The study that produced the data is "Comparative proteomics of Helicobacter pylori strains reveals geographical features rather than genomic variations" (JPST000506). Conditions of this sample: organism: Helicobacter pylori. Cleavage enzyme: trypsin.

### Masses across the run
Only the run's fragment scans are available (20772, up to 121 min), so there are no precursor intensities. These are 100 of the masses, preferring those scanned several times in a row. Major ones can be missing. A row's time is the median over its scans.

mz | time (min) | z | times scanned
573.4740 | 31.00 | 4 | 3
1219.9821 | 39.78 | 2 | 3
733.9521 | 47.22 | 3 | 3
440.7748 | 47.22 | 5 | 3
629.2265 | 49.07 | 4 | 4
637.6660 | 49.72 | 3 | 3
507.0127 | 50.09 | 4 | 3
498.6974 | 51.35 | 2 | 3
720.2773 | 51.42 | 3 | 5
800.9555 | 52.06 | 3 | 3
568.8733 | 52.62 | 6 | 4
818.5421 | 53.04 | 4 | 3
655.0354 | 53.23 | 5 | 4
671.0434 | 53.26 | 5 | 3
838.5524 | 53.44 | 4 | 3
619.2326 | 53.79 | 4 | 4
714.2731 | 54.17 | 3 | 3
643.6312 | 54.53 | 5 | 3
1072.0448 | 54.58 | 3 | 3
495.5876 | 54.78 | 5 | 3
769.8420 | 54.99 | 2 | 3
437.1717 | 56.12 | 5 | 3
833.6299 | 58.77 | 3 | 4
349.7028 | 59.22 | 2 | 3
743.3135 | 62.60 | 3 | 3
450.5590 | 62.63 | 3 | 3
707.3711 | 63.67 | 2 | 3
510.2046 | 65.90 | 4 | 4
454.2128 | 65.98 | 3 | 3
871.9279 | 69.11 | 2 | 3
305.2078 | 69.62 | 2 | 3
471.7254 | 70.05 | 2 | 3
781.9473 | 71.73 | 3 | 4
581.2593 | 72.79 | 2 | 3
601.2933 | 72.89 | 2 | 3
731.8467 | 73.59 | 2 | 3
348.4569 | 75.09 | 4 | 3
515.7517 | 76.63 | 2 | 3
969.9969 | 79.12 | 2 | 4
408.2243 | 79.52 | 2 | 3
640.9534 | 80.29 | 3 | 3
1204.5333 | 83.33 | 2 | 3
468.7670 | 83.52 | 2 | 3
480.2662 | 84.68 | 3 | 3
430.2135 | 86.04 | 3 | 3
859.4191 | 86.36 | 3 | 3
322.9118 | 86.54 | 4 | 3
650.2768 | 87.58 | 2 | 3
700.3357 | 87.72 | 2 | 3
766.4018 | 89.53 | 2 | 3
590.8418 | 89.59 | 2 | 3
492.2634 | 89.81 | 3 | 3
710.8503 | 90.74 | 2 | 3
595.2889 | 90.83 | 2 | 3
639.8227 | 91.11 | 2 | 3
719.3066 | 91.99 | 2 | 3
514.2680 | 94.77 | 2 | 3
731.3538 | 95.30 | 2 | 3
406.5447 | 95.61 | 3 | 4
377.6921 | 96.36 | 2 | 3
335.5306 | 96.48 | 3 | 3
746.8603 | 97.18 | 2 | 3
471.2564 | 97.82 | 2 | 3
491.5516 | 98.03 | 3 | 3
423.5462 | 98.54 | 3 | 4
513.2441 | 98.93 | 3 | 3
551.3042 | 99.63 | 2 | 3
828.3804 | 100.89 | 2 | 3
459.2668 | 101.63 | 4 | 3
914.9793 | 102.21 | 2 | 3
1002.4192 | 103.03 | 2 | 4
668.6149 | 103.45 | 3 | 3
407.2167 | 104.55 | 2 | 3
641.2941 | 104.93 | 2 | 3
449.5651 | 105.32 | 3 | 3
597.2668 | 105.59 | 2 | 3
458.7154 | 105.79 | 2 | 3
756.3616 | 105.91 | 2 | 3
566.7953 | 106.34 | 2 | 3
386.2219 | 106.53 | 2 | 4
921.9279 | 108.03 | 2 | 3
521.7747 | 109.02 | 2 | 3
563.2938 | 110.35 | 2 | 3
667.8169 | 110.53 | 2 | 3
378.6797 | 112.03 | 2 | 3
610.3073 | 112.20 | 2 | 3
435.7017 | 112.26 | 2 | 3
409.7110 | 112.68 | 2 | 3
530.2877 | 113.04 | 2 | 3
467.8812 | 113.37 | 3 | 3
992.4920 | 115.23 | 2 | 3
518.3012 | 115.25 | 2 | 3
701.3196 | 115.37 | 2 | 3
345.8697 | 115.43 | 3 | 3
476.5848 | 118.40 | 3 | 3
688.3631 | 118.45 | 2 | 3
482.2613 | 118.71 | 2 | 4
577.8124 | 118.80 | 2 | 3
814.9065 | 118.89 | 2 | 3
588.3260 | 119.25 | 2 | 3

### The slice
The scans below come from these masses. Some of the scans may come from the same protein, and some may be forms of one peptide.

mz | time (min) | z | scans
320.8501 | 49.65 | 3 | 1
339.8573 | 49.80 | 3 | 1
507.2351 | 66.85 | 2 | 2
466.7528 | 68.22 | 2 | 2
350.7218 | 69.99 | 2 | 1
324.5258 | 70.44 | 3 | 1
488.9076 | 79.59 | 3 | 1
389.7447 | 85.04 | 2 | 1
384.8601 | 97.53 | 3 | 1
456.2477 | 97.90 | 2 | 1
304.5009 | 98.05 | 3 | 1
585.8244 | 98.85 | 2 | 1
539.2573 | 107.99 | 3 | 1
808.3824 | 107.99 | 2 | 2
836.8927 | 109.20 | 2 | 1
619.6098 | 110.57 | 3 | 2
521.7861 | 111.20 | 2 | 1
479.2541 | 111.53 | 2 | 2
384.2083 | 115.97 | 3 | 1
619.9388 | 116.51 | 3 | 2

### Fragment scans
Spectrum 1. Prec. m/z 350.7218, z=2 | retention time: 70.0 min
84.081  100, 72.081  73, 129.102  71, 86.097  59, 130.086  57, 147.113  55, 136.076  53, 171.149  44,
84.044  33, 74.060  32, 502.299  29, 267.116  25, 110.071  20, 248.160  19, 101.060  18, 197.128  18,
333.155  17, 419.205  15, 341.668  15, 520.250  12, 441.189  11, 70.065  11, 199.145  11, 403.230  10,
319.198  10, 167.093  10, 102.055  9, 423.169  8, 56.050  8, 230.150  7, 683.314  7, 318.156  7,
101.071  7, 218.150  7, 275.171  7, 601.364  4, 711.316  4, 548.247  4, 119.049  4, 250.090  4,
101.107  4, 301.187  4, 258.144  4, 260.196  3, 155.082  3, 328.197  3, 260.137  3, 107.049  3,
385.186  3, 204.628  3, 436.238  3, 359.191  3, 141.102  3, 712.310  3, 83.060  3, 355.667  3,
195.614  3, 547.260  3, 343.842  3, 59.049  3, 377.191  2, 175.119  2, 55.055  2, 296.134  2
Assignment: VVVGAGAK
Match confidence: almost certain, 99%
Source protein: Serine acetyltransferase (cysE, P71405)
Identified fragments: y(1) at 147.113, y(2) at 218.150, y(3) at 275.171, y(5) at 403.230, y(6) at 502.299, y(7) at 601.364, y(7)(2+) at 301.187, b(2) at 199.145, y(1)-H2O at 129.102, y(1)-NH3 at 130.086, y(3)-NH3 at 258.144, y(4)-H2O at 328.197, a(2) at 171.149, Imm-V at 72.081, Imm-K-NH3 at 84.081, Imm-K at 101.107

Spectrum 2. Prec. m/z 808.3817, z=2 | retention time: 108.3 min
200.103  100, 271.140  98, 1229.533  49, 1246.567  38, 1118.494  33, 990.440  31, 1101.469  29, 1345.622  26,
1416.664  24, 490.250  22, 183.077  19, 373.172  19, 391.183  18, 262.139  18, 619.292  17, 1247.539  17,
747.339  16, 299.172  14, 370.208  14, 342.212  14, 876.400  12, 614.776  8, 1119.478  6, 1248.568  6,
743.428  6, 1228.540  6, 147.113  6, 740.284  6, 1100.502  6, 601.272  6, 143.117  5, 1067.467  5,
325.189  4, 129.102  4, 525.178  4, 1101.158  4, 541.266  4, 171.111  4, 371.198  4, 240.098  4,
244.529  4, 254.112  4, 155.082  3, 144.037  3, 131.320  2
Assignment: AQAVQQNEQEVEDK
Match confidence: almost certain, 99%
Source protein: DUF3972 domain-containing protein (EGM89_06840, A0AB74KKQ4)
Identified fragments: y(1) at 147.113, y(2) at 262.139, y(3) at 391.183, y(4) at 490.250, y(5) at 619.292, y(7) at 876.400, y(8) at 990.440, y(9) at 1118.494, y(11) at 1345.622, y(12) at 1416.664, b(2) at 200.103, b(3) at 271.140, b(4) at 370.208, y(1)-H2O at 129.102, y(3)-H2O at 373.172, y(9)-NH3 at 1101.469, y(10)-H2O at 1228.540, y(10)-NH3 at 1229.533, y(10)-H2O(2+) at 614.776, b(2)-NH3 at 183.077, b(3)-NH3 at 254.112, a(4) at 342.212, int. AV-CO at 143.117, int. AV at 171.111, int. QAV at 299.172

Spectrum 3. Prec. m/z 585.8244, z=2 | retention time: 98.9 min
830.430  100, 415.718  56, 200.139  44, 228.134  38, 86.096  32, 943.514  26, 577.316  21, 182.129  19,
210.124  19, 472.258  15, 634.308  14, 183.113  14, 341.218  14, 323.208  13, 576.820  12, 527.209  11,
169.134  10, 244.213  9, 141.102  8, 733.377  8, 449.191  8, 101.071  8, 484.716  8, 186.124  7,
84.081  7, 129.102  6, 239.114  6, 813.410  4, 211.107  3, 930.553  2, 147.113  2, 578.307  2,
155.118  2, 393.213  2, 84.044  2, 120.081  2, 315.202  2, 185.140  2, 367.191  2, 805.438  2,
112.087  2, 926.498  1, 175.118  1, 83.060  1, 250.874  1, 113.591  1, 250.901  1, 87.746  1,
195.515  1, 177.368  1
Assignment: QVLPVK[+57.0215]NC[+57.0215]R
Match confidence: highly likely, 90%
Source protein: Urease subunit beta (ureB, P69996)
Identified fragments: y(1) at 175.118, y(3) at 449.191, y(4) at 634.308, y(5) at 733.377, y(5)(2+) at 367.191, y(6) at 830.430, y(6)(2+) at 415.718, y(7) at 943.514, y(7)(2+) at 472.258, b(2) at 228.134, b(3) at 341.218, y(6)-NH3 at 813.410, b(2)-H2O at 210.124, b(2)-NH3 at 211.107, b(3)-H2O at 323.208, a(1) at 101.071, a(2) at 200.139, precursor-H2O(2+) at 576.820, Imm-Q-NH3 at 84.044, Imm-L/I at 86.096, Imm-R-NH3 at 112.087

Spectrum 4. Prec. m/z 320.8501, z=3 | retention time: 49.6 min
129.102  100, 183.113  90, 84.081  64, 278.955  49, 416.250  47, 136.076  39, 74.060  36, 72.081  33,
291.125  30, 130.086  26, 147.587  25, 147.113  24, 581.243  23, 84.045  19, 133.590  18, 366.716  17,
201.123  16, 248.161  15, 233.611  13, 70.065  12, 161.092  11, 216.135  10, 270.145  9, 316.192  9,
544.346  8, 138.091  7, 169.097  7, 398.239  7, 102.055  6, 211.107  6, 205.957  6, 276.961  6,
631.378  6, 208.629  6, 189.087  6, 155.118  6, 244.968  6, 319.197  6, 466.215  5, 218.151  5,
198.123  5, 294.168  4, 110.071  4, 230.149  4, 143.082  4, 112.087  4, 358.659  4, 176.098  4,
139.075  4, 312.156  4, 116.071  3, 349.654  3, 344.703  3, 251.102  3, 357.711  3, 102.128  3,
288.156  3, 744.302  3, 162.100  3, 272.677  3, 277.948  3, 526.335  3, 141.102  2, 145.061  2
Assignment: EVTSKPATK
Match confidence: almost certain, 99%
Source protein: a variant or close relative of Urease subunit beta (ureB, P69996)
Identified fragments: y(1) at 147.113, y(1)(2+) at 74.060, y(2) at 248.161, y(3) at 319.197, y(4) at 416.250, y(4)(2+) at 208.629, y(5) at 544.346, y(5)(2+) at 272.677, y(6) at 631.378, y(6)(2+) at 316.192, y(7)(2+) at 366.716, y(1)-H2O at 129.102, y(1)-NH3 at 130.086, y(2)-H2O at 230.149, y(2)-NH3(2+) at 116.071, y(4)-H2O at 398.239, y(5)-H2O at 526.335, y(7)-H2O(2+) at 357.711, b(2)-H2O at 211.107, b(3)-H2O at 312.156, a(1) at 102.055, a(2) at 201.123, int. PAT at 270.145, int. VTS at 288.156, Imm-P at 70.065, Imm-V at 72.081, Imm-E-H2O at 84.045, Imm-K-NH3 at 84.081

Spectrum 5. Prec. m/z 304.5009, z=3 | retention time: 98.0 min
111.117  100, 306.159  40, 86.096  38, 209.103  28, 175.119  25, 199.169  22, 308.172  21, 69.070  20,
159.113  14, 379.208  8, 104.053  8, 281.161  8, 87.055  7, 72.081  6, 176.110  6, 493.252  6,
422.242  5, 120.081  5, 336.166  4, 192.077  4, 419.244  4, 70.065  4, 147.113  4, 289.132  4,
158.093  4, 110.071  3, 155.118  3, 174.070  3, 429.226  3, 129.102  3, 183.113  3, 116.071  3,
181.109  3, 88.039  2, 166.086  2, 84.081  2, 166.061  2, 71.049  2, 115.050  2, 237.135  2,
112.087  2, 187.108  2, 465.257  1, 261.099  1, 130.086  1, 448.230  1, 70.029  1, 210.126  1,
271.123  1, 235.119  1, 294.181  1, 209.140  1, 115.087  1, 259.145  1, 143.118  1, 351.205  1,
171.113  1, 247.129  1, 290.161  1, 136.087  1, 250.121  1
Assignment: AHVANIMR
Match confidence: almost certain, 99%
Source protein: Probable chromosome-partitioning protein ParB (parB, O25758)
Identified fragments: y(1) at 175.119, y(2) at 306.159, y(3) at 419.244, y(3)(2+) at 210.126, b(2) at 209.103, b(3) at 308.172, b(4) at 379.208, b(5) at 493.252, b(5)(2+) at 247.129, y(1)-NH3 at 158.093, y(2)-NH3 at 289.132, b(3)-H2O at 290.161, a(2) at 181.109, a(5) at 465.257, int. VA-CO at 143.118, int. VA at 171.113, int. HV-CO at 209.140, int. HV at 237.135, Imm-V at 72.081, Imm-L/I at 86.096, Imm-N at 87.055, Imm-M at 104.053, Imm-H at 110.071, Imm-R-NH3 at 112.087

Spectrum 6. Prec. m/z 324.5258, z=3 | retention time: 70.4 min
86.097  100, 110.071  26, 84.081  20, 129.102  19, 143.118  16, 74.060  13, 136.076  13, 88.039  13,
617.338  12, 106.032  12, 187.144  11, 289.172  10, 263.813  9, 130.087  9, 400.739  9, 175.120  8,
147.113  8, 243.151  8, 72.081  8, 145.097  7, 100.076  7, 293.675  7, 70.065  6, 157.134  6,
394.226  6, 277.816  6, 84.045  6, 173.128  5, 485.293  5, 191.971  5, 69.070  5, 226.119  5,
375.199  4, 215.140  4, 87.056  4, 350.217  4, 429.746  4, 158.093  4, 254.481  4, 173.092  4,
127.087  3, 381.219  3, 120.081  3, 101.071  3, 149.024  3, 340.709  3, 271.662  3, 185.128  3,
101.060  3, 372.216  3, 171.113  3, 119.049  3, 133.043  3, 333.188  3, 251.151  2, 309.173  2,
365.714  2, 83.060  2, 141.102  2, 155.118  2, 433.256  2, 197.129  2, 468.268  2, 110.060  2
Assignment: IAGIGK[+57.0215]GGNK
Match confidence: more likely than not, 70%
Close rivals: anything else (less likely, 30%)
Source protein: Urease subunit beta (ureB, P69996), if the peptide is right
Identified fragments: y(1) at 147.113, y(1)(2+) at 74.060, y(4) at 375.199, y(6) at 617.338, y(6)(2+) at 309.173, y(7)(2+) at 365.714, y(8)(2+) at 394.226, y(9)(2+) at 429.746, b(2) at 185.128, y(1)-H2O at 129.102, y(1)-NH3 at 130.087, a(2) at 157.134, Imm-K-NH3 at 84.081, Imm-L/I at 86.097, Imm-N at 87.056

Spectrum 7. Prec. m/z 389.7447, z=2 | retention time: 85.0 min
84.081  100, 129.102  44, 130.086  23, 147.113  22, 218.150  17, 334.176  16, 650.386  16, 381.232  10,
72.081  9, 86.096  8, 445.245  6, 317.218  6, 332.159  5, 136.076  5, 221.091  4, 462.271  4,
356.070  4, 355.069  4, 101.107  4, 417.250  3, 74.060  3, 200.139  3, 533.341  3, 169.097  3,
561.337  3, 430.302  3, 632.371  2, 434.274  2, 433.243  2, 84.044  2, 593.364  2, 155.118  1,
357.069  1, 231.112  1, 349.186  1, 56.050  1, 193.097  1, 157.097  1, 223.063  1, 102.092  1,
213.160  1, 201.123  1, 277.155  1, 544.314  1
Assignment: KGYLVAK
Match confidence: almost certain, 99%
Source protein: Isoleucine--tRNA ligase (ileS, P56456)
Identified fragments: y(1) at 147.113, y(2) at 218.150, y(3) at 317.218, y(4) at 430.302, y(5) at 593.364, y(6) at 650.386, b(3) at 349.186, b(4) at 462.271, b(5) at 561.337, b(6) at 632.371, y(1)-H2O at 129.102, y(1)-NH3 at 130.086, y(2)-H2O at 200.139, y(2)-NH3 at 201.123, b(2)-NH3 at 169.097, b(3)-NH3 at 332.159, b(4)-NH3 at 445.245, b(5)-NH3 at 544.314, a(1) at 101.107, a(4) at 434.274, a(5) at 533.341, precursor-NH3(2+) at 381.232, int. GY-CO at 193.097, int. LV at 213.160, int. GY at 221.091, int. YL at 277.155, int. GYL at 334.176, int. GYLV at 433.243, Imm-V at 72.081, Imm-K-NH3 at 84.081, Imm-L/I at 86.096, Imm-Y at 136.076

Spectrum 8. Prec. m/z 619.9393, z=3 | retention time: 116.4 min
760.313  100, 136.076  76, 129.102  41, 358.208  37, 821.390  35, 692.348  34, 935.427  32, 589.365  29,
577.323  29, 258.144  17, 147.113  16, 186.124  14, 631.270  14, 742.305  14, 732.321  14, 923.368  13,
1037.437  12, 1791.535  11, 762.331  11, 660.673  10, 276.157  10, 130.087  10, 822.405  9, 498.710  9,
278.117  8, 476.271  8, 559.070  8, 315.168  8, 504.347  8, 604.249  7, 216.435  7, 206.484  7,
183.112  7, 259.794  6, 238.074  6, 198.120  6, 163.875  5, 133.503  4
Assignment: ERESEEYNQ[+0.9840]DTTVEK
Match confidence: highly likely, 90%
Close rivals: ERESEEYN[+0.9840]QDTTVEK (less likely, 5%)
Too few site-determining ions to place the modification firmly.
Source protein: Penicillin-binding protein activator LpoB (lpoB, A0AB37UYN0)
Identified fragments (best match): y(1) at 147.113, y(2) at 276.157, y(4) at 476.271, y(5) at 577.323, y(6) at 692.348, y(7) at 821.390, y(8) at 935.427, b(5) at 631.270, b(6) at 760.313, b(7) at 923.368, b(8) at 1037.437, b(12)(2+) at 742.305, y(1)-H2O at 129.102, y(1)-NH3 at 130.087, y(2)-H2O at 258.144, a(6) at 732.321, int. YN at 278.117, Imm-Y at 136.076

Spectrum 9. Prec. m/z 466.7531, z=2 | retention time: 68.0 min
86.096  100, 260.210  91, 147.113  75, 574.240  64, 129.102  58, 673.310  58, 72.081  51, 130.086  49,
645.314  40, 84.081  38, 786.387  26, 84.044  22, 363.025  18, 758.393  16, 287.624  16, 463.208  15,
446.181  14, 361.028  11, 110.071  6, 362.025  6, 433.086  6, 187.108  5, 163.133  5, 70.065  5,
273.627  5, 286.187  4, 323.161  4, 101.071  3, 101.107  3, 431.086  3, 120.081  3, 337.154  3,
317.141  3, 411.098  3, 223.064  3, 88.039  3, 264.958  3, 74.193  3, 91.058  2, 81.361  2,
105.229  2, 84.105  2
Assignment: RC[+57.0215]EQVLK
Match confidence: highly likely, 85%
Close rivals: anything else (less likely, 15%)
Source protein: Isoleucine--tRNA ligase (ileS, P56456)
Identified fragments: y(1) at 147.113, b(2) at 317.141, b(3) at 446.181, b(4) at 574.240, b(4)(2+) at 287.624, b(5) at 673.310, b(5)(2+) at 337.154, b(6) at 786.387, y(1)-H2O at 129.102, y(1)-NH3 at 130.086, y(6)-H2O at 758.393, a(5) at 645.314, Imm-V at 72.081, Imm-E-H2O at 84.044, Imm-K-NH3 at 84.081, Imm-L/I at 86.096, Imm-Q at 101.071, Imm-K at 101.107

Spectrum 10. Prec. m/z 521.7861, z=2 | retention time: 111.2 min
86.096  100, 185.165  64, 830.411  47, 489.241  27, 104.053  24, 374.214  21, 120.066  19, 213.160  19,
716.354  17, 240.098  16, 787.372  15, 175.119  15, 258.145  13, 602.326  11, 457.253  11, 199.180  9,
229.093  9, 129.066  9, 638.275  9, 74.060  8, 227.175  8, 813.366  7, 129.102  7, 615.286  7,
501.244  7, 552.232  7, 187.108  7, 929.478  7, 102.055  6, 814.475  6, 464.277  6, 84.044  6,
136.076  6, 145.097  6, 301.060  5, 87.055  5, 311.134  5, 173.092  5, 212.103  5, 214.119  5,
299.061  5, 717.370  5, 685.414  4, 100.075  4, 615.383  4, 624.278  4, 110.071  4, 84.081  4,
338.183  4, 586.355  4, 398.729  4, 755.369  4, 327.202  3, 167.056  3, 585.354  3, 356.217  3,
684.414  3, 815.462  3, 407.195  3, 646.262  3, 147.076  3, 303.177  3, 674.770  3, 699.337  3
Assignment: IVNNIDAQR
Match confidence: almost certain, 99%
Source protein: Menaquinone biosynthesis decarboxylase (F7218_05905, A0A7K1P194)
Identified fragments: y(1) at 175.119, y(2) at 303.177, y(3) at 374.214, y(4) at 489.241, y(5) at 602.326, y(7) at 830.411, y(8) at 929.478, b(2) at 213.160, b(3) at 327.202, y(6)-NH3 at 699.337, y(7)-NH3(2+) at 407.195, a(2) at 185.165, int. VN at 214.119, int. NN at 229.093, Imm-Q-NH3 at 84.044, Imm-L/I at 86.096, Imm-N at 87.055

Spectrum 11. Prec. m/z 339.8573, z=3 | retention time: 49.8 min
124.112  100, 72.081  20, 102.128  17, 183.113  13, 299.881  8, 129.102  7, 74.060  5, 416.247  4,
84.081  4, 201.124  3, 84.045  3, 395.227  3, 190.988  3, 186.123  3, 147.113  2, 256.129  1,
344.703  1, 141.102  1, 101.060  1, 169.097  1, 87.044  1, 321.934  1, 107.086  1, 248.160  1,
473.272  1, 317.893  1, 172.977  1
Compared with scan 4, the neutral mass is about 57.02 Da heavier. Shared peaks include scan 4's y(1), y(1)(2+), y(2) and y(4). Moved by the same mass, divided by the ion's charge: scan 4's y(6)(2+) to 344.703, y(7)(2+) to 395.227.
Assignment: EVTSK[+57.0215]PATK
Match confidence: more likely than not, 70%
Close rivals: anything else (less likely, 30%)
Source protein: a variant or close relative of Urease subunit beta (ureB, P69996), if the peptide is right
Identified fragments: y(1) at 147.113, y(1)(2+) at 74.060, y(2) at 248.160, y(4) at 416.247, y(6)(2+) at 344.703, y(7)(2+) at 395.227, y(1)-H2O at 129.102, a(2) at 201.124, Imm-V at 72.081, Imm-E-H2O at 84.045, Imm-K-NH3 at 84.081

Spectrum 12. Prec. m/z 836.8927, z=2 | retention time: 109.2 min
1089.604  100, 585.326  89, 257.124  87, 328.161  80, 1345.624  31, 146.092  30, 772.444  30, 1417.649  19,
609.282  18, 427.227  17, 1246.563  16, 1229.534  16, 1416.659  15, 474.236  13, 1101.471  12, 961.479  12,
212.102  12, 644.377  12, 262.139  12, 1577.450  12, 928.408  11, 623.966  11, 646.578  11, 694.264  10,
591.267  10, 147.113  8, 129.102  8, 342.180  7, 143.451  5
Assignment: [+57.0215]-AQAVQQNEQEVEDK
Match confidence: less likely, 35%
Close rivals: anything else (more likely than not, 65%)
Source protein: DUF3972 domain-containing protein (EGM89_06840, A0AB74KKQ4), if the peptide is right
Identified fragments: y(1) at 147.113, y(2) at 262.139, y(10) at 1246.563, y(11) at 1345.624, y(12) at 1416.659, b(2) at 257.124, b(3) at 328.161, b(4) at 427.227, y(1)-H2O at 129.102, y(9)-NH3 at 1101.471, y(10)-NH3 at 1229.534

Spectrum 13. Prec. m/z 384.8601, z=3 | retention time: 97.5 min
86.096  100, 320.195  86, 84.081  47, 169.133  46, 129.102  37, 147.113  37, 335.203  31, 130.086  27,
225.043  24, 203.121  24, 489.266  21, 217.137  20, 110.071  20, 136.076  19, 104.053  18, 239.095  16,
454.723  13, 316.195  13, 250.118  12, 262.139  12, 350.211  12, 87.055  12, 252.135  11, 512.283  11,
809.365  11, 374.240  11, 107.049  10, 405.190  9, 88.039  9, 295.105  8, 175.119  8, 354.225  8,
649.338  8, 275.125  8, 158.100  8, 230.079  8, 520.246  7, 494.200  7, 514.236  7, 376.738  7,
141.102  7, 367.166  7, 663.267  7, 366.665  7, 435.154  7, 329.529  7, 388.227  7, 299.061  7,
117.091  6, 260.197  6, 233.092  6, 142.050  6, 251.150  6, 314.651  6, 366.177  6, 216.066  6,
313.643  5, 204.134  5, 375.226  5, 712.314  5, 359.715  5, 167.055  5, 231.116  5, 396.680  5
Assignment: LMVC[+57.0215]HHLDK
Match confidence: almost certain, 99%
Source protein: Urease subunit beta (ureB, P69996)
Identified fragments: y(1) at 147.113, y(2) at 262.139, y(3) at 375.226, y(4) at 512.283, y(5) at 649.338, y(6) at 809.365, y(6)(2+) at 405.190, y(7)(2+) at 454.723, y(8)(2+) at 520.246, y(1)-H2O at 129.102, y(1)-NH3 at 130.086, y(6)-NH3(2+) at 396.680, a(2) at 217.137, int. HLD at 366.177, int. C[+57.0215]HH at 435.154, Imm-K-NH3 at 84.081, Imm-L/I at 86.096, Imm-D at 88.039, Imm-M at 104.053, Imm-H at 110.071

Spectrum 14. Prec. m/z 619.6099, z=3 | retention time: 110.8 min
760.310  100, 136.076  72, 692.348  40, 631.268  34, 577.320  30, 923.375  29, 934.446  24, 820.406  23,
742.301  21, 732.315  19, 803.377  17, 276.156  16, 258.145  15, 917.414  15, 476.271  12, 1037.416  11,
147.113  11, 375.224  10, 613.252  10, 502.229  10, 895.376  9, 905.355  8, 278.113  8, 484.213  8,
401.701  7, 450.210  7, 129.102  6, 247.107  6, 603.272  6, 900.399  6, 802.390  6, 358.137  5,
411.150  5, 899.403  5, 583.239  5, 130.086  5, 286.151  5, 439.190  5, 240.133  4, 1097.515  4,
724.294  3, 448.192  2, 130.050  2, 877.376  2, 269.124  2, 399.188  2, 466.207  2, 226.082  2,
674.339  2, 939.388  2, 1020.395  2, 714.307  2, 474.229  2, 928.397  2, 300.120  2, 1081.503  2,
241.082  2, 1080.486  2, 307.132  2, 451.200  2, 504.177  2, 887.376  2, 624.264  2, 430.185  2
Relative to scan 8, the neutral mass is about 0.99 Da lighter. The peaks in common include that scan's b(6), b(7), b(8), y(1), y(2), y(4), y(5) and y(6). Moved by the same mass: scan 8's y(7) to 820.406, y(8) to 934.446.
Assignment: ERESEEYNQDTTVEK
Match confidence: almost certain, 99%
Source protein: Penicillin-binding protein activator LpoB (lpoB, A0AB37UYN0)
Identified fragments: y(1) at 147.113, y(2) at 276.156, y(3) at 375.224, y(4) at 476.271, y(5) at 577.320, y(6) at 692.348, y(7) at 820.406, y(8) at 934.446, y(9) at 1097.515, b(2) at 286.151, b(4) at 502.229, b(5) at 631.268, b(6) at 760.310, b(7) at 923.375, b(8) at 1037.416, b(9)(2+) at 583.239, y(1)-H2O at 129.102, y(1)-NH3 at 130.086, y(2)-H2O at 258.145, y(6)-H2O at 674.339, y(7)-H2O at 802.390, y(7)-NH3 at 803.377, y(7)-H2O(2+) at 401.701, y(8)-NH3 at 917.414, y(9)-NH3 at 1080.486, b(2)-NH3 at 269.124, b(4)-H2O at 484.213, b(5)-H2O at 613.252, b(5)-H2O(2+) at 307.132, b(6)-H2O at 742.301, b(8)-NH3 at 1020.395, a(4) at 474.229, a(5) at 603.272, a(6) at 732.315, a(7) at 895.376, int. YN at 278.113, int. NQD at 358.137, Imm-Y at 136.076

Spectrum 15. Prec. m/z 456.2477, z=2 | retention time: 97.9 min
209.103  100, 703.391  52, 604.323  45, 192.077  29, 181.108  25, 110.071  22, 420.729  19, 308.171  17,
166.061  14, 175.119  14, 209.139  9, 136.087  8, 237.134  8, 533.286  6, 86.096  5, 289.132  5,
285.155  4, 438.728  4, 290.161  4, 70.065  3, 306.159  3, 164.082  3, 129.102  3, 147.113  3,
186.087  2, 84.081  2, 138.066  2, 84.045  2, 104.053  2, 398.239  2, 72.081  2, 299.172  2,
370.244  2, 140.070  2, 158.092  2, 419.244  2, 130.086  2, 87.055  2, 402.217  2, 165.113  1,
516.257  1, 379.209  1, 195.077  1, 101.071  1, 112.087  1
The same neutral mass as scan 5, at another charge and at about the same time. Shared peaks include that scan's b(2), b(3), b(4), y(1), y(2) and y(3).
Assignment: AHVANIMR
Match confidence: almost certain, 99%
Source protein: Probable chromosome-partitioning protein ParB (parB, O25758)
Identified fragments: y(1) at 175.119, y(2) at 306.159, y(3) at 419.244, y(4) at 533.286, y(5) at 604.323, y(6) at 703.391, y(7)(2+) at 420.729, b(2) at 209.103, b(3) at 308.171, b(4) at 379.209, y(1)-NH3 at 158.092, y(2)-NH3 at 289.132, y(3)-NH3 at 402.217, y(4)-NH3 at 516.257, b(3)-H2O at 290.161, a(2) at 181.108, int. AN at 186.087, int. HV-CO at 209.139, int. HV at 237.134, int. VAN at 285.155, int. ANI at 299.172, int. VANI at 398.239, Imm-V at 72.081, Imm-L/I at 86.096, Imm-N at 87.055, Imm-M at 104.053, Imm-H at 110.071, Imm-R-NH3 at 112.087

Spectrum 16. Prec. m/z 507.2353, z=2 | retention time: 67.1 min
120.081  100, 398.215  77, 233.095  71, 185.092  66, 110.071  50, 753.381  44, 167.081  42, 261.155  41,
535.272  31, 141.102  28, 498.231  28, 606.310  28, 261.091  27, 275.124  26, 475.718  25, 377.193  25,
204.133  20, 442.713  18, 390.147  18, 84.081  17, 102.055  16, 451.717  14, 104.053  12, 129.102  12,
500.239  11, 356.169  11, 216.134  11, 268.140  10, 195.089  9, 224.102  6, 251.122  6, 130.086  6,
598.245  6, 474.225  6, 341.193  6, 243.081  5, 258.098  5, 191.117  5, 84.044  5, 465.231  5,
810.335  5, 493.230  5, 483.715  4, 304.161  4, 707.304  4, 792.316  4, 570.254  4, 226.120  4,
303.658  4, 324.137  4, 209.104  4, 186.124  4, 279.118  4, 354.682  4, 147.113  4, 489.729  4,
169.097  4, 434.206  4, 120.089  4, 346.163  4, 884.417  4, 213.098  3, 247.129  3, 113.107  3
Assignment: EMFAHH[+57.0215]GK
Match confidence: more likely than not, 75%
Close rivals: anything else (less likely, 25%)
Source protein: Urease subunit beta (ureB, P69996), if the peptide is right
Identified fragments: y(1) at 147.113, y(2) at 204.133, y(3) at 398.215, y(4) at 535.272, y(4)(2+) at 268.140, y(5) at 606.310, y(5)(2+) at 303.658, y(6) at 753.381, y(6)(2+) at 377.193, y(7) at 884.417, y(7)(2+) at 442.713, b(2) at 261.091, b(6) at 810.335, y(1)-H2O at 129.102, y(1)-NH3 at 130.086, y(2)-H2O at 186.124, b(2)-H2O at 243.081, b(3)-H2O at 390.147, b(5)-H2O at 598.245, b(6)-H2O at 792.316, a(1) at 102.055, a(2) at 233.095, precursor-H2O(2+) at 498.231, int. AH at 209.104, int. MF-CO at 251.122, int. MF at 279.118, int. FAH at 356.169, Imm-E-H2O at 84.044, Imm-K-NH3 at 84.081, Imm-M at 104.053, Imm-H at 110.071, Imm-F at 120.081

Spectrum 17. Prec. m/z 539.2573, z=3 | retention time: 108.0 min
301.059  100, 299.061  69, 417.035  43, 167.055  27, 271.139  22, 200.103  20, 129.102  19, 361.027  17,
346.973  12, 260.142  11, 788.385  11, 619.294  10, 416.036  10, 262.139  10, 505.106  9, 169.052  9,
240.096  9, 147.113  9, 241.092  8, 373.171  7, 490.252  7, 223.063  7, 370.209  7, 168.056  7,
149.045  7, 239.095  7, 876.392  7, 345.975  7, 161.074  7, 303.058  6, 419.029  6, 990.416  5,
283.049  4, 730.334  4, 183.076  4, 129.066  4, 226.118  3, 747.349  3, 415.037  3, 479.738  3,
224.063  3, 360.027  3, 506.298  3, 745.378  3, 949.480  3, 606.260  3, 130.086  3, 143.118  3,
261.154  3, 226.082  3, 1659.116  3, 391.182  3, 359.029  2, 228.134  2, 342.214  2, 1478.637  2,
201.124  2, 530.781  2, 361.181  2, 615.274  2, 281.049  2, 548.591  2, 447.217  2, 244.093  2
Same neutral mass as scan 2, at another charge and at about the same time. Shared peaks include that scan's b(3), b(4), y(1), y(2), y(3), y(4), y(5) and y(7).
Assignment: AQAVQQNEQEVEDK
Match confidence: almost certain, 99%
Source protein: DUF3972 domain-containing protein (EGM89_06840, A0AB74KKQ4)
Identified fragments: y(1) at 147.113, y(2) at 262.139, y(3) at 391.182, y(4) at 490.252, y(5) at 619.294, y(6) at 747.349, y(7) at 876.392, b(2) at 200.103, b(3) at 271.139, b(4) at 370.209, y(1)-H2O at 129.102, y(1)-NH3 at 130.086, y(3)-H2O at 373.171, b(2)-NH3 at 183.076, a(4) at 342.214

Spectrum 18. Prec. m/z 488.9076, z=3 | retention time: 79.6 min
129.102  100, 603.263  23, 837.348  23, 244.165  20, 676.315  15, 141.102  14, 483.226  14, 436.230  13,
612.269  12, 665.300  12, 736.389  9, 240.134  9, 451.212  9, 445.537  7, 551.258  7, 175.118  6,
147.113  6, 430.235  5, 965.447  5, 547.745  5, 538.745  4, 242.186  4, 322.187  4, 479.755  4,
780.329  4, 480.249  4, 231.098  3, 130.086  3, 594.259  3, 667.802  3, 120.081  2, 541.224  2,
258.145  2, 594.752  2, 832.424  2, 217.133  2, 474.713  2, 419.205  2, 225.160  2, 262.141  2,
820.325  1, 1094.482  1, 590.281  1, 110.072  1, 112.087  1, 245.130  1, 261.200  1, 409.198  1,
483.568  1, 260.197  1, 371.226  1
Assignment: LKEEKGDNDNFR
Match confidence: almost certain, 99%
Source protein: Urease subunit beta (ureB, P69996)
Identified fragments: y(1) at 175.118, y(2) at 322.187, y(3) at 436.230, y(4) at 551.258, y(5) at 665.300, y(6) at 780.329, y(7) at 837.348, y(8) at 965.447, y(8)(2+) at 483.226, y(9) at 1094.482, y(9)(2+) at 547.745, y(10)(2+) at 612.269, y(11)(2+) at 676.315, y(11)(3+) at 451.212, b(2) at 242.186, b(3) at 371.226, y(3)-NH3 at 419.205, y(7)-NH3 at 820.325, y(8)-NH3(2+) at 474.713, y(9)-H2O(2+) at 538.745, y(10)-H2O(2+) at 603.263, y(11)-NH3(2+) at 667.802, b(2)-NH3 at 225.160, int. KE-H2O at 240.134, int. KE at 258.145, Imm-R-NH3 at 112.087, Imm-F at 120.081

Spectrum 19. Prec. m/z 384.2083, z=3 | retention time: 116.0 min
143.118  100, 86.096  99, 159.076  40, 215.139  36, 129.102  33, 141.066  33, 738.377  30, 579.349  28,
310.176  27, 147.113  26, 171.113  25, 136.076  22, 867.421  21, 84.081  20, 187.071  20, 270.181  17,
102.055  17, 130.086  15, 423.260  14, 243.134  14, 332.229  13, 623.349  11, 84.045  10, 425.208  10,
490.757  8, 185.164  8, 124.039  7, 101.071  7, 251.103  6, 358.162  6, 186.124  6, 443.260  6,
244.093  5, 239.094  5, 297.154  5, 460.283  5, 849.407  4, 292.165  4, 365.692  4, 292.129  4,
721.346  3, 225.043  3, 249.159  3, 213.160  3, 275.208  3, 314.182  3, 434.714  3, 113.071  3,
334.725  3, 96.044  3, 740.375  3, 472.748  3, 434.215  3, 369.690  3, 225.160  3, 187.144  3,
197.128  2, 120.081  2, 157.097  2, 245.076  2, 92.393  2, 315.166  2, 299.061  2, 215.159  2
Assignment: AVLEDYQGKK
Match confidence: almost certain, 99%
Source protein: a variant or close relative of Isoleucine--tRNA ligase (ileS, P56456)
Identified fragments: y(1) at 147.113, y(2) at 275.208, y(3) at 332.229, y(4) at 460.283, y(5) at 623.349, y(6) at 738.377, y(6)(2+) at 369.690, y(7) at 867.421, y(7)(2+) at 434.215, y(8)(2+) at 490.757, b(2) at 171.113, y(1)-H2O at 129.102, y(1)-NH3 at 130.086, y(4)-NH3 at 443.260, y(6)-NH3 at 721.346, y(7)-H2O at 849.407, y(7)-H2O(2+) at 425.208, a(2) at 143.118, int. VL-CO at 185.164, int. GK at 186.124, int. VL at 213.160, int. LE-CO at 215.139, int. LE at 243.134, int. ED at 245.076, int. YQ at 292.129, int. QGK at 314.182, int. LED at 358.162, Imm-E-H2O at 84.045, Imm-K-NH3 at 84.081, Imm-L/I at 86.096, Imm-Q at 101.071, Imm-E at 102.055, Imm-Y at 136.076, y(7)(2+) iso1 at 434.714

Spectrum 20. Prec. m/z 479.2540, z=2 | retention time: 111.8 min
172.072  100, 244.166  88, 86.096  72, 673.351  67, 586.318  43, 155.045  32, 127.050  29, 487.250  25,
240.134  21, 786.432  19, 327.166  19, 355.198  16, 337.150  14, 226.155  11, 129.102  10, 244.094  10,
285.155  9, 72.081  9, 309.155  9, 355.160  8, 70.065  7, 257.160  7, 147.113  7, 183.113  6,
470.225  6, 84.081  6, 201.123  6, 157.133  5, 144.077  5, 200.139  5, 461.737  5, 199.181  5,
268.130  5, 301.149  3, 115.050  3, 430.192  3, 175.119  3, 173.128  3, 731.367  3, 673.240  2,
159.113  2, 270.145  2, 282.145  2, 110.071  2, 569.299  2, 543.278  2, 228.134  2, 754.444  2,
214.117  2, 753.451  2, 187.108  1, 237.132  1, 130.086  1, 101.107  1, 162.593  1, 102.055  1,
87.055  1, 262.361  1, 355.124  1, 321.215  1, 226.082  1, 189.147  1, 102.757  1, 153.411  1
Assignment: GNLSVNEPK
Match confidence: almost certain, 99%
Source protein: Isoleucine--tRNA ligase (ileS, P56456)
Identified fragments: y(1) at 147.113, y(2) at 244.166, y(4) at 487.250, y(5) at 586.318, y(6) at 673.351, y(7) at 786.432, b(2) at 172.072, b(3) at 285.155, y(1)-H2O at 129.102, y(1)-NH3 at 130.086, y(2)-H2O at 226.155, y(3)-H2O at 355.198, y(4)-NH3 at 470.225, b(2)-NH3 at 155.045, b(3)-NH3 at 268.130, b(4)-NH3 at 355.160, a(2) at 144.077, a(3) at 257.160, int. SV-CO at 159.113, int. LS-CO at 173.128, int. LS-H2O at 183.113, int. SV at 187.108, int. NL-CO at 200.139, int. LS at 201.123, int. VN at 214.117, int. NE-H2O at 226.082, int. NL at 228.134, int. NE at 244.094, int. SVN at 301.149, int. SVNE at 430.192, Imm-P at 70.065, Imm-V at 72.081, Imm-K-NH3 at 84.081, Imm-L/I at 86.096, Imm-N at 87.055, Imm-K at 101.107, Imm-E at 102.055

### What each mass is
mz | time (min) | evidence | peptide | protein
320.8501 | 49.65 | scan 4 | EVTSKPATK | a variant or close relative of ureB
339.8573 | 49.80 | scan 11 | EVTSK[+57.0215]PATK (uncertain) | a variant or close relative of ureB, if the peptide is right
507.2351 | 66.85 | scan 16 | EMFAHH[+57.0215]GK (uncertain) | ureB, if the peptide is right
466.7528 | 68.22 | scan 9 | RC[+57.0215]EQVLK | ileS
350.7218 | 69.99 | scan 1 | VVVGAGAK | cysE
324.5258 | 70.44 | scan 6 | IAGIGK[+57.0215]GGNK (uncertain) | ureB, if the peptide is right
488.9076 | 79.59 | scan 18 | LKEEKGDNDNFR | ureB
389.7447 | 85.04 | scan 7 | KGYLVAK | ileS
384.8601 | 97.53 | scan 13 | LMVC[+57.0215]HHLDK | ureB
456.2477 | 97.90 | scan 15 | AHVANIMR | parB
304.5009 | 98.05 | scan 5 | AHVANIMR | parB
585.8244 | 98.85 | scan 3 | QVLPVK[+57.0215]NC[+57.0215]R | ureB
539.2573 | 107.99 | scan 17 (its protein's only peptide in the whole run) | AQAVQQNEQEVEDK | DUF3972 domain-containing protein (A0AB74KKQ4) (rests on one peptide)
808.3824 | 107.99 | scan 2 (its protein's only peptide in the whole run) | AQAVQQNEQEVEDK | DUF3972 domain-containing protein (A0AB74KKQ4) (rests on one peptide)
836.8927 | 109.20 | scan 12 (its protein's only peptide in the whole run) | [+57.0215]-AQAVQQNEQEVEDK (only a guess) | DUF3972 domain-containing protein (A0AB74KKQ4), if the peptide is right (rests on one peptide)
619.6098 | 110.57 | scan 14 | ERESEEYNQDTTVEK | lpoB
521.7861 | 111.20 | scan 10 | IVNNIDAQR | Menaquinone biosynthesis decarboxylase (A0A7K1P194)
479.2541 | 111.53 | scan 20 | GNLSVNEPK | ileS
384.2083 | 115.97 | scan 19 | AVLEDYQGKK | a variant or close relative of ileS
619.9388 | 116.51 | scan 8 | ERESEEYNQ[+0.9840]DTTVEK (site uncertain) | lpoB

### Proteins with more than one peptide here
- Scans 3, 4, 13 and 18: 4 peptides of Urease subunit beta (ureB, P69996) or of its close relatives. Scans 6, 11 and 16 may belong here too.
- Scans 7, 9, 19 and 20: 4 peptides of Isoleucine--tRNA ligase (ileS, P56456) or of its close relatives.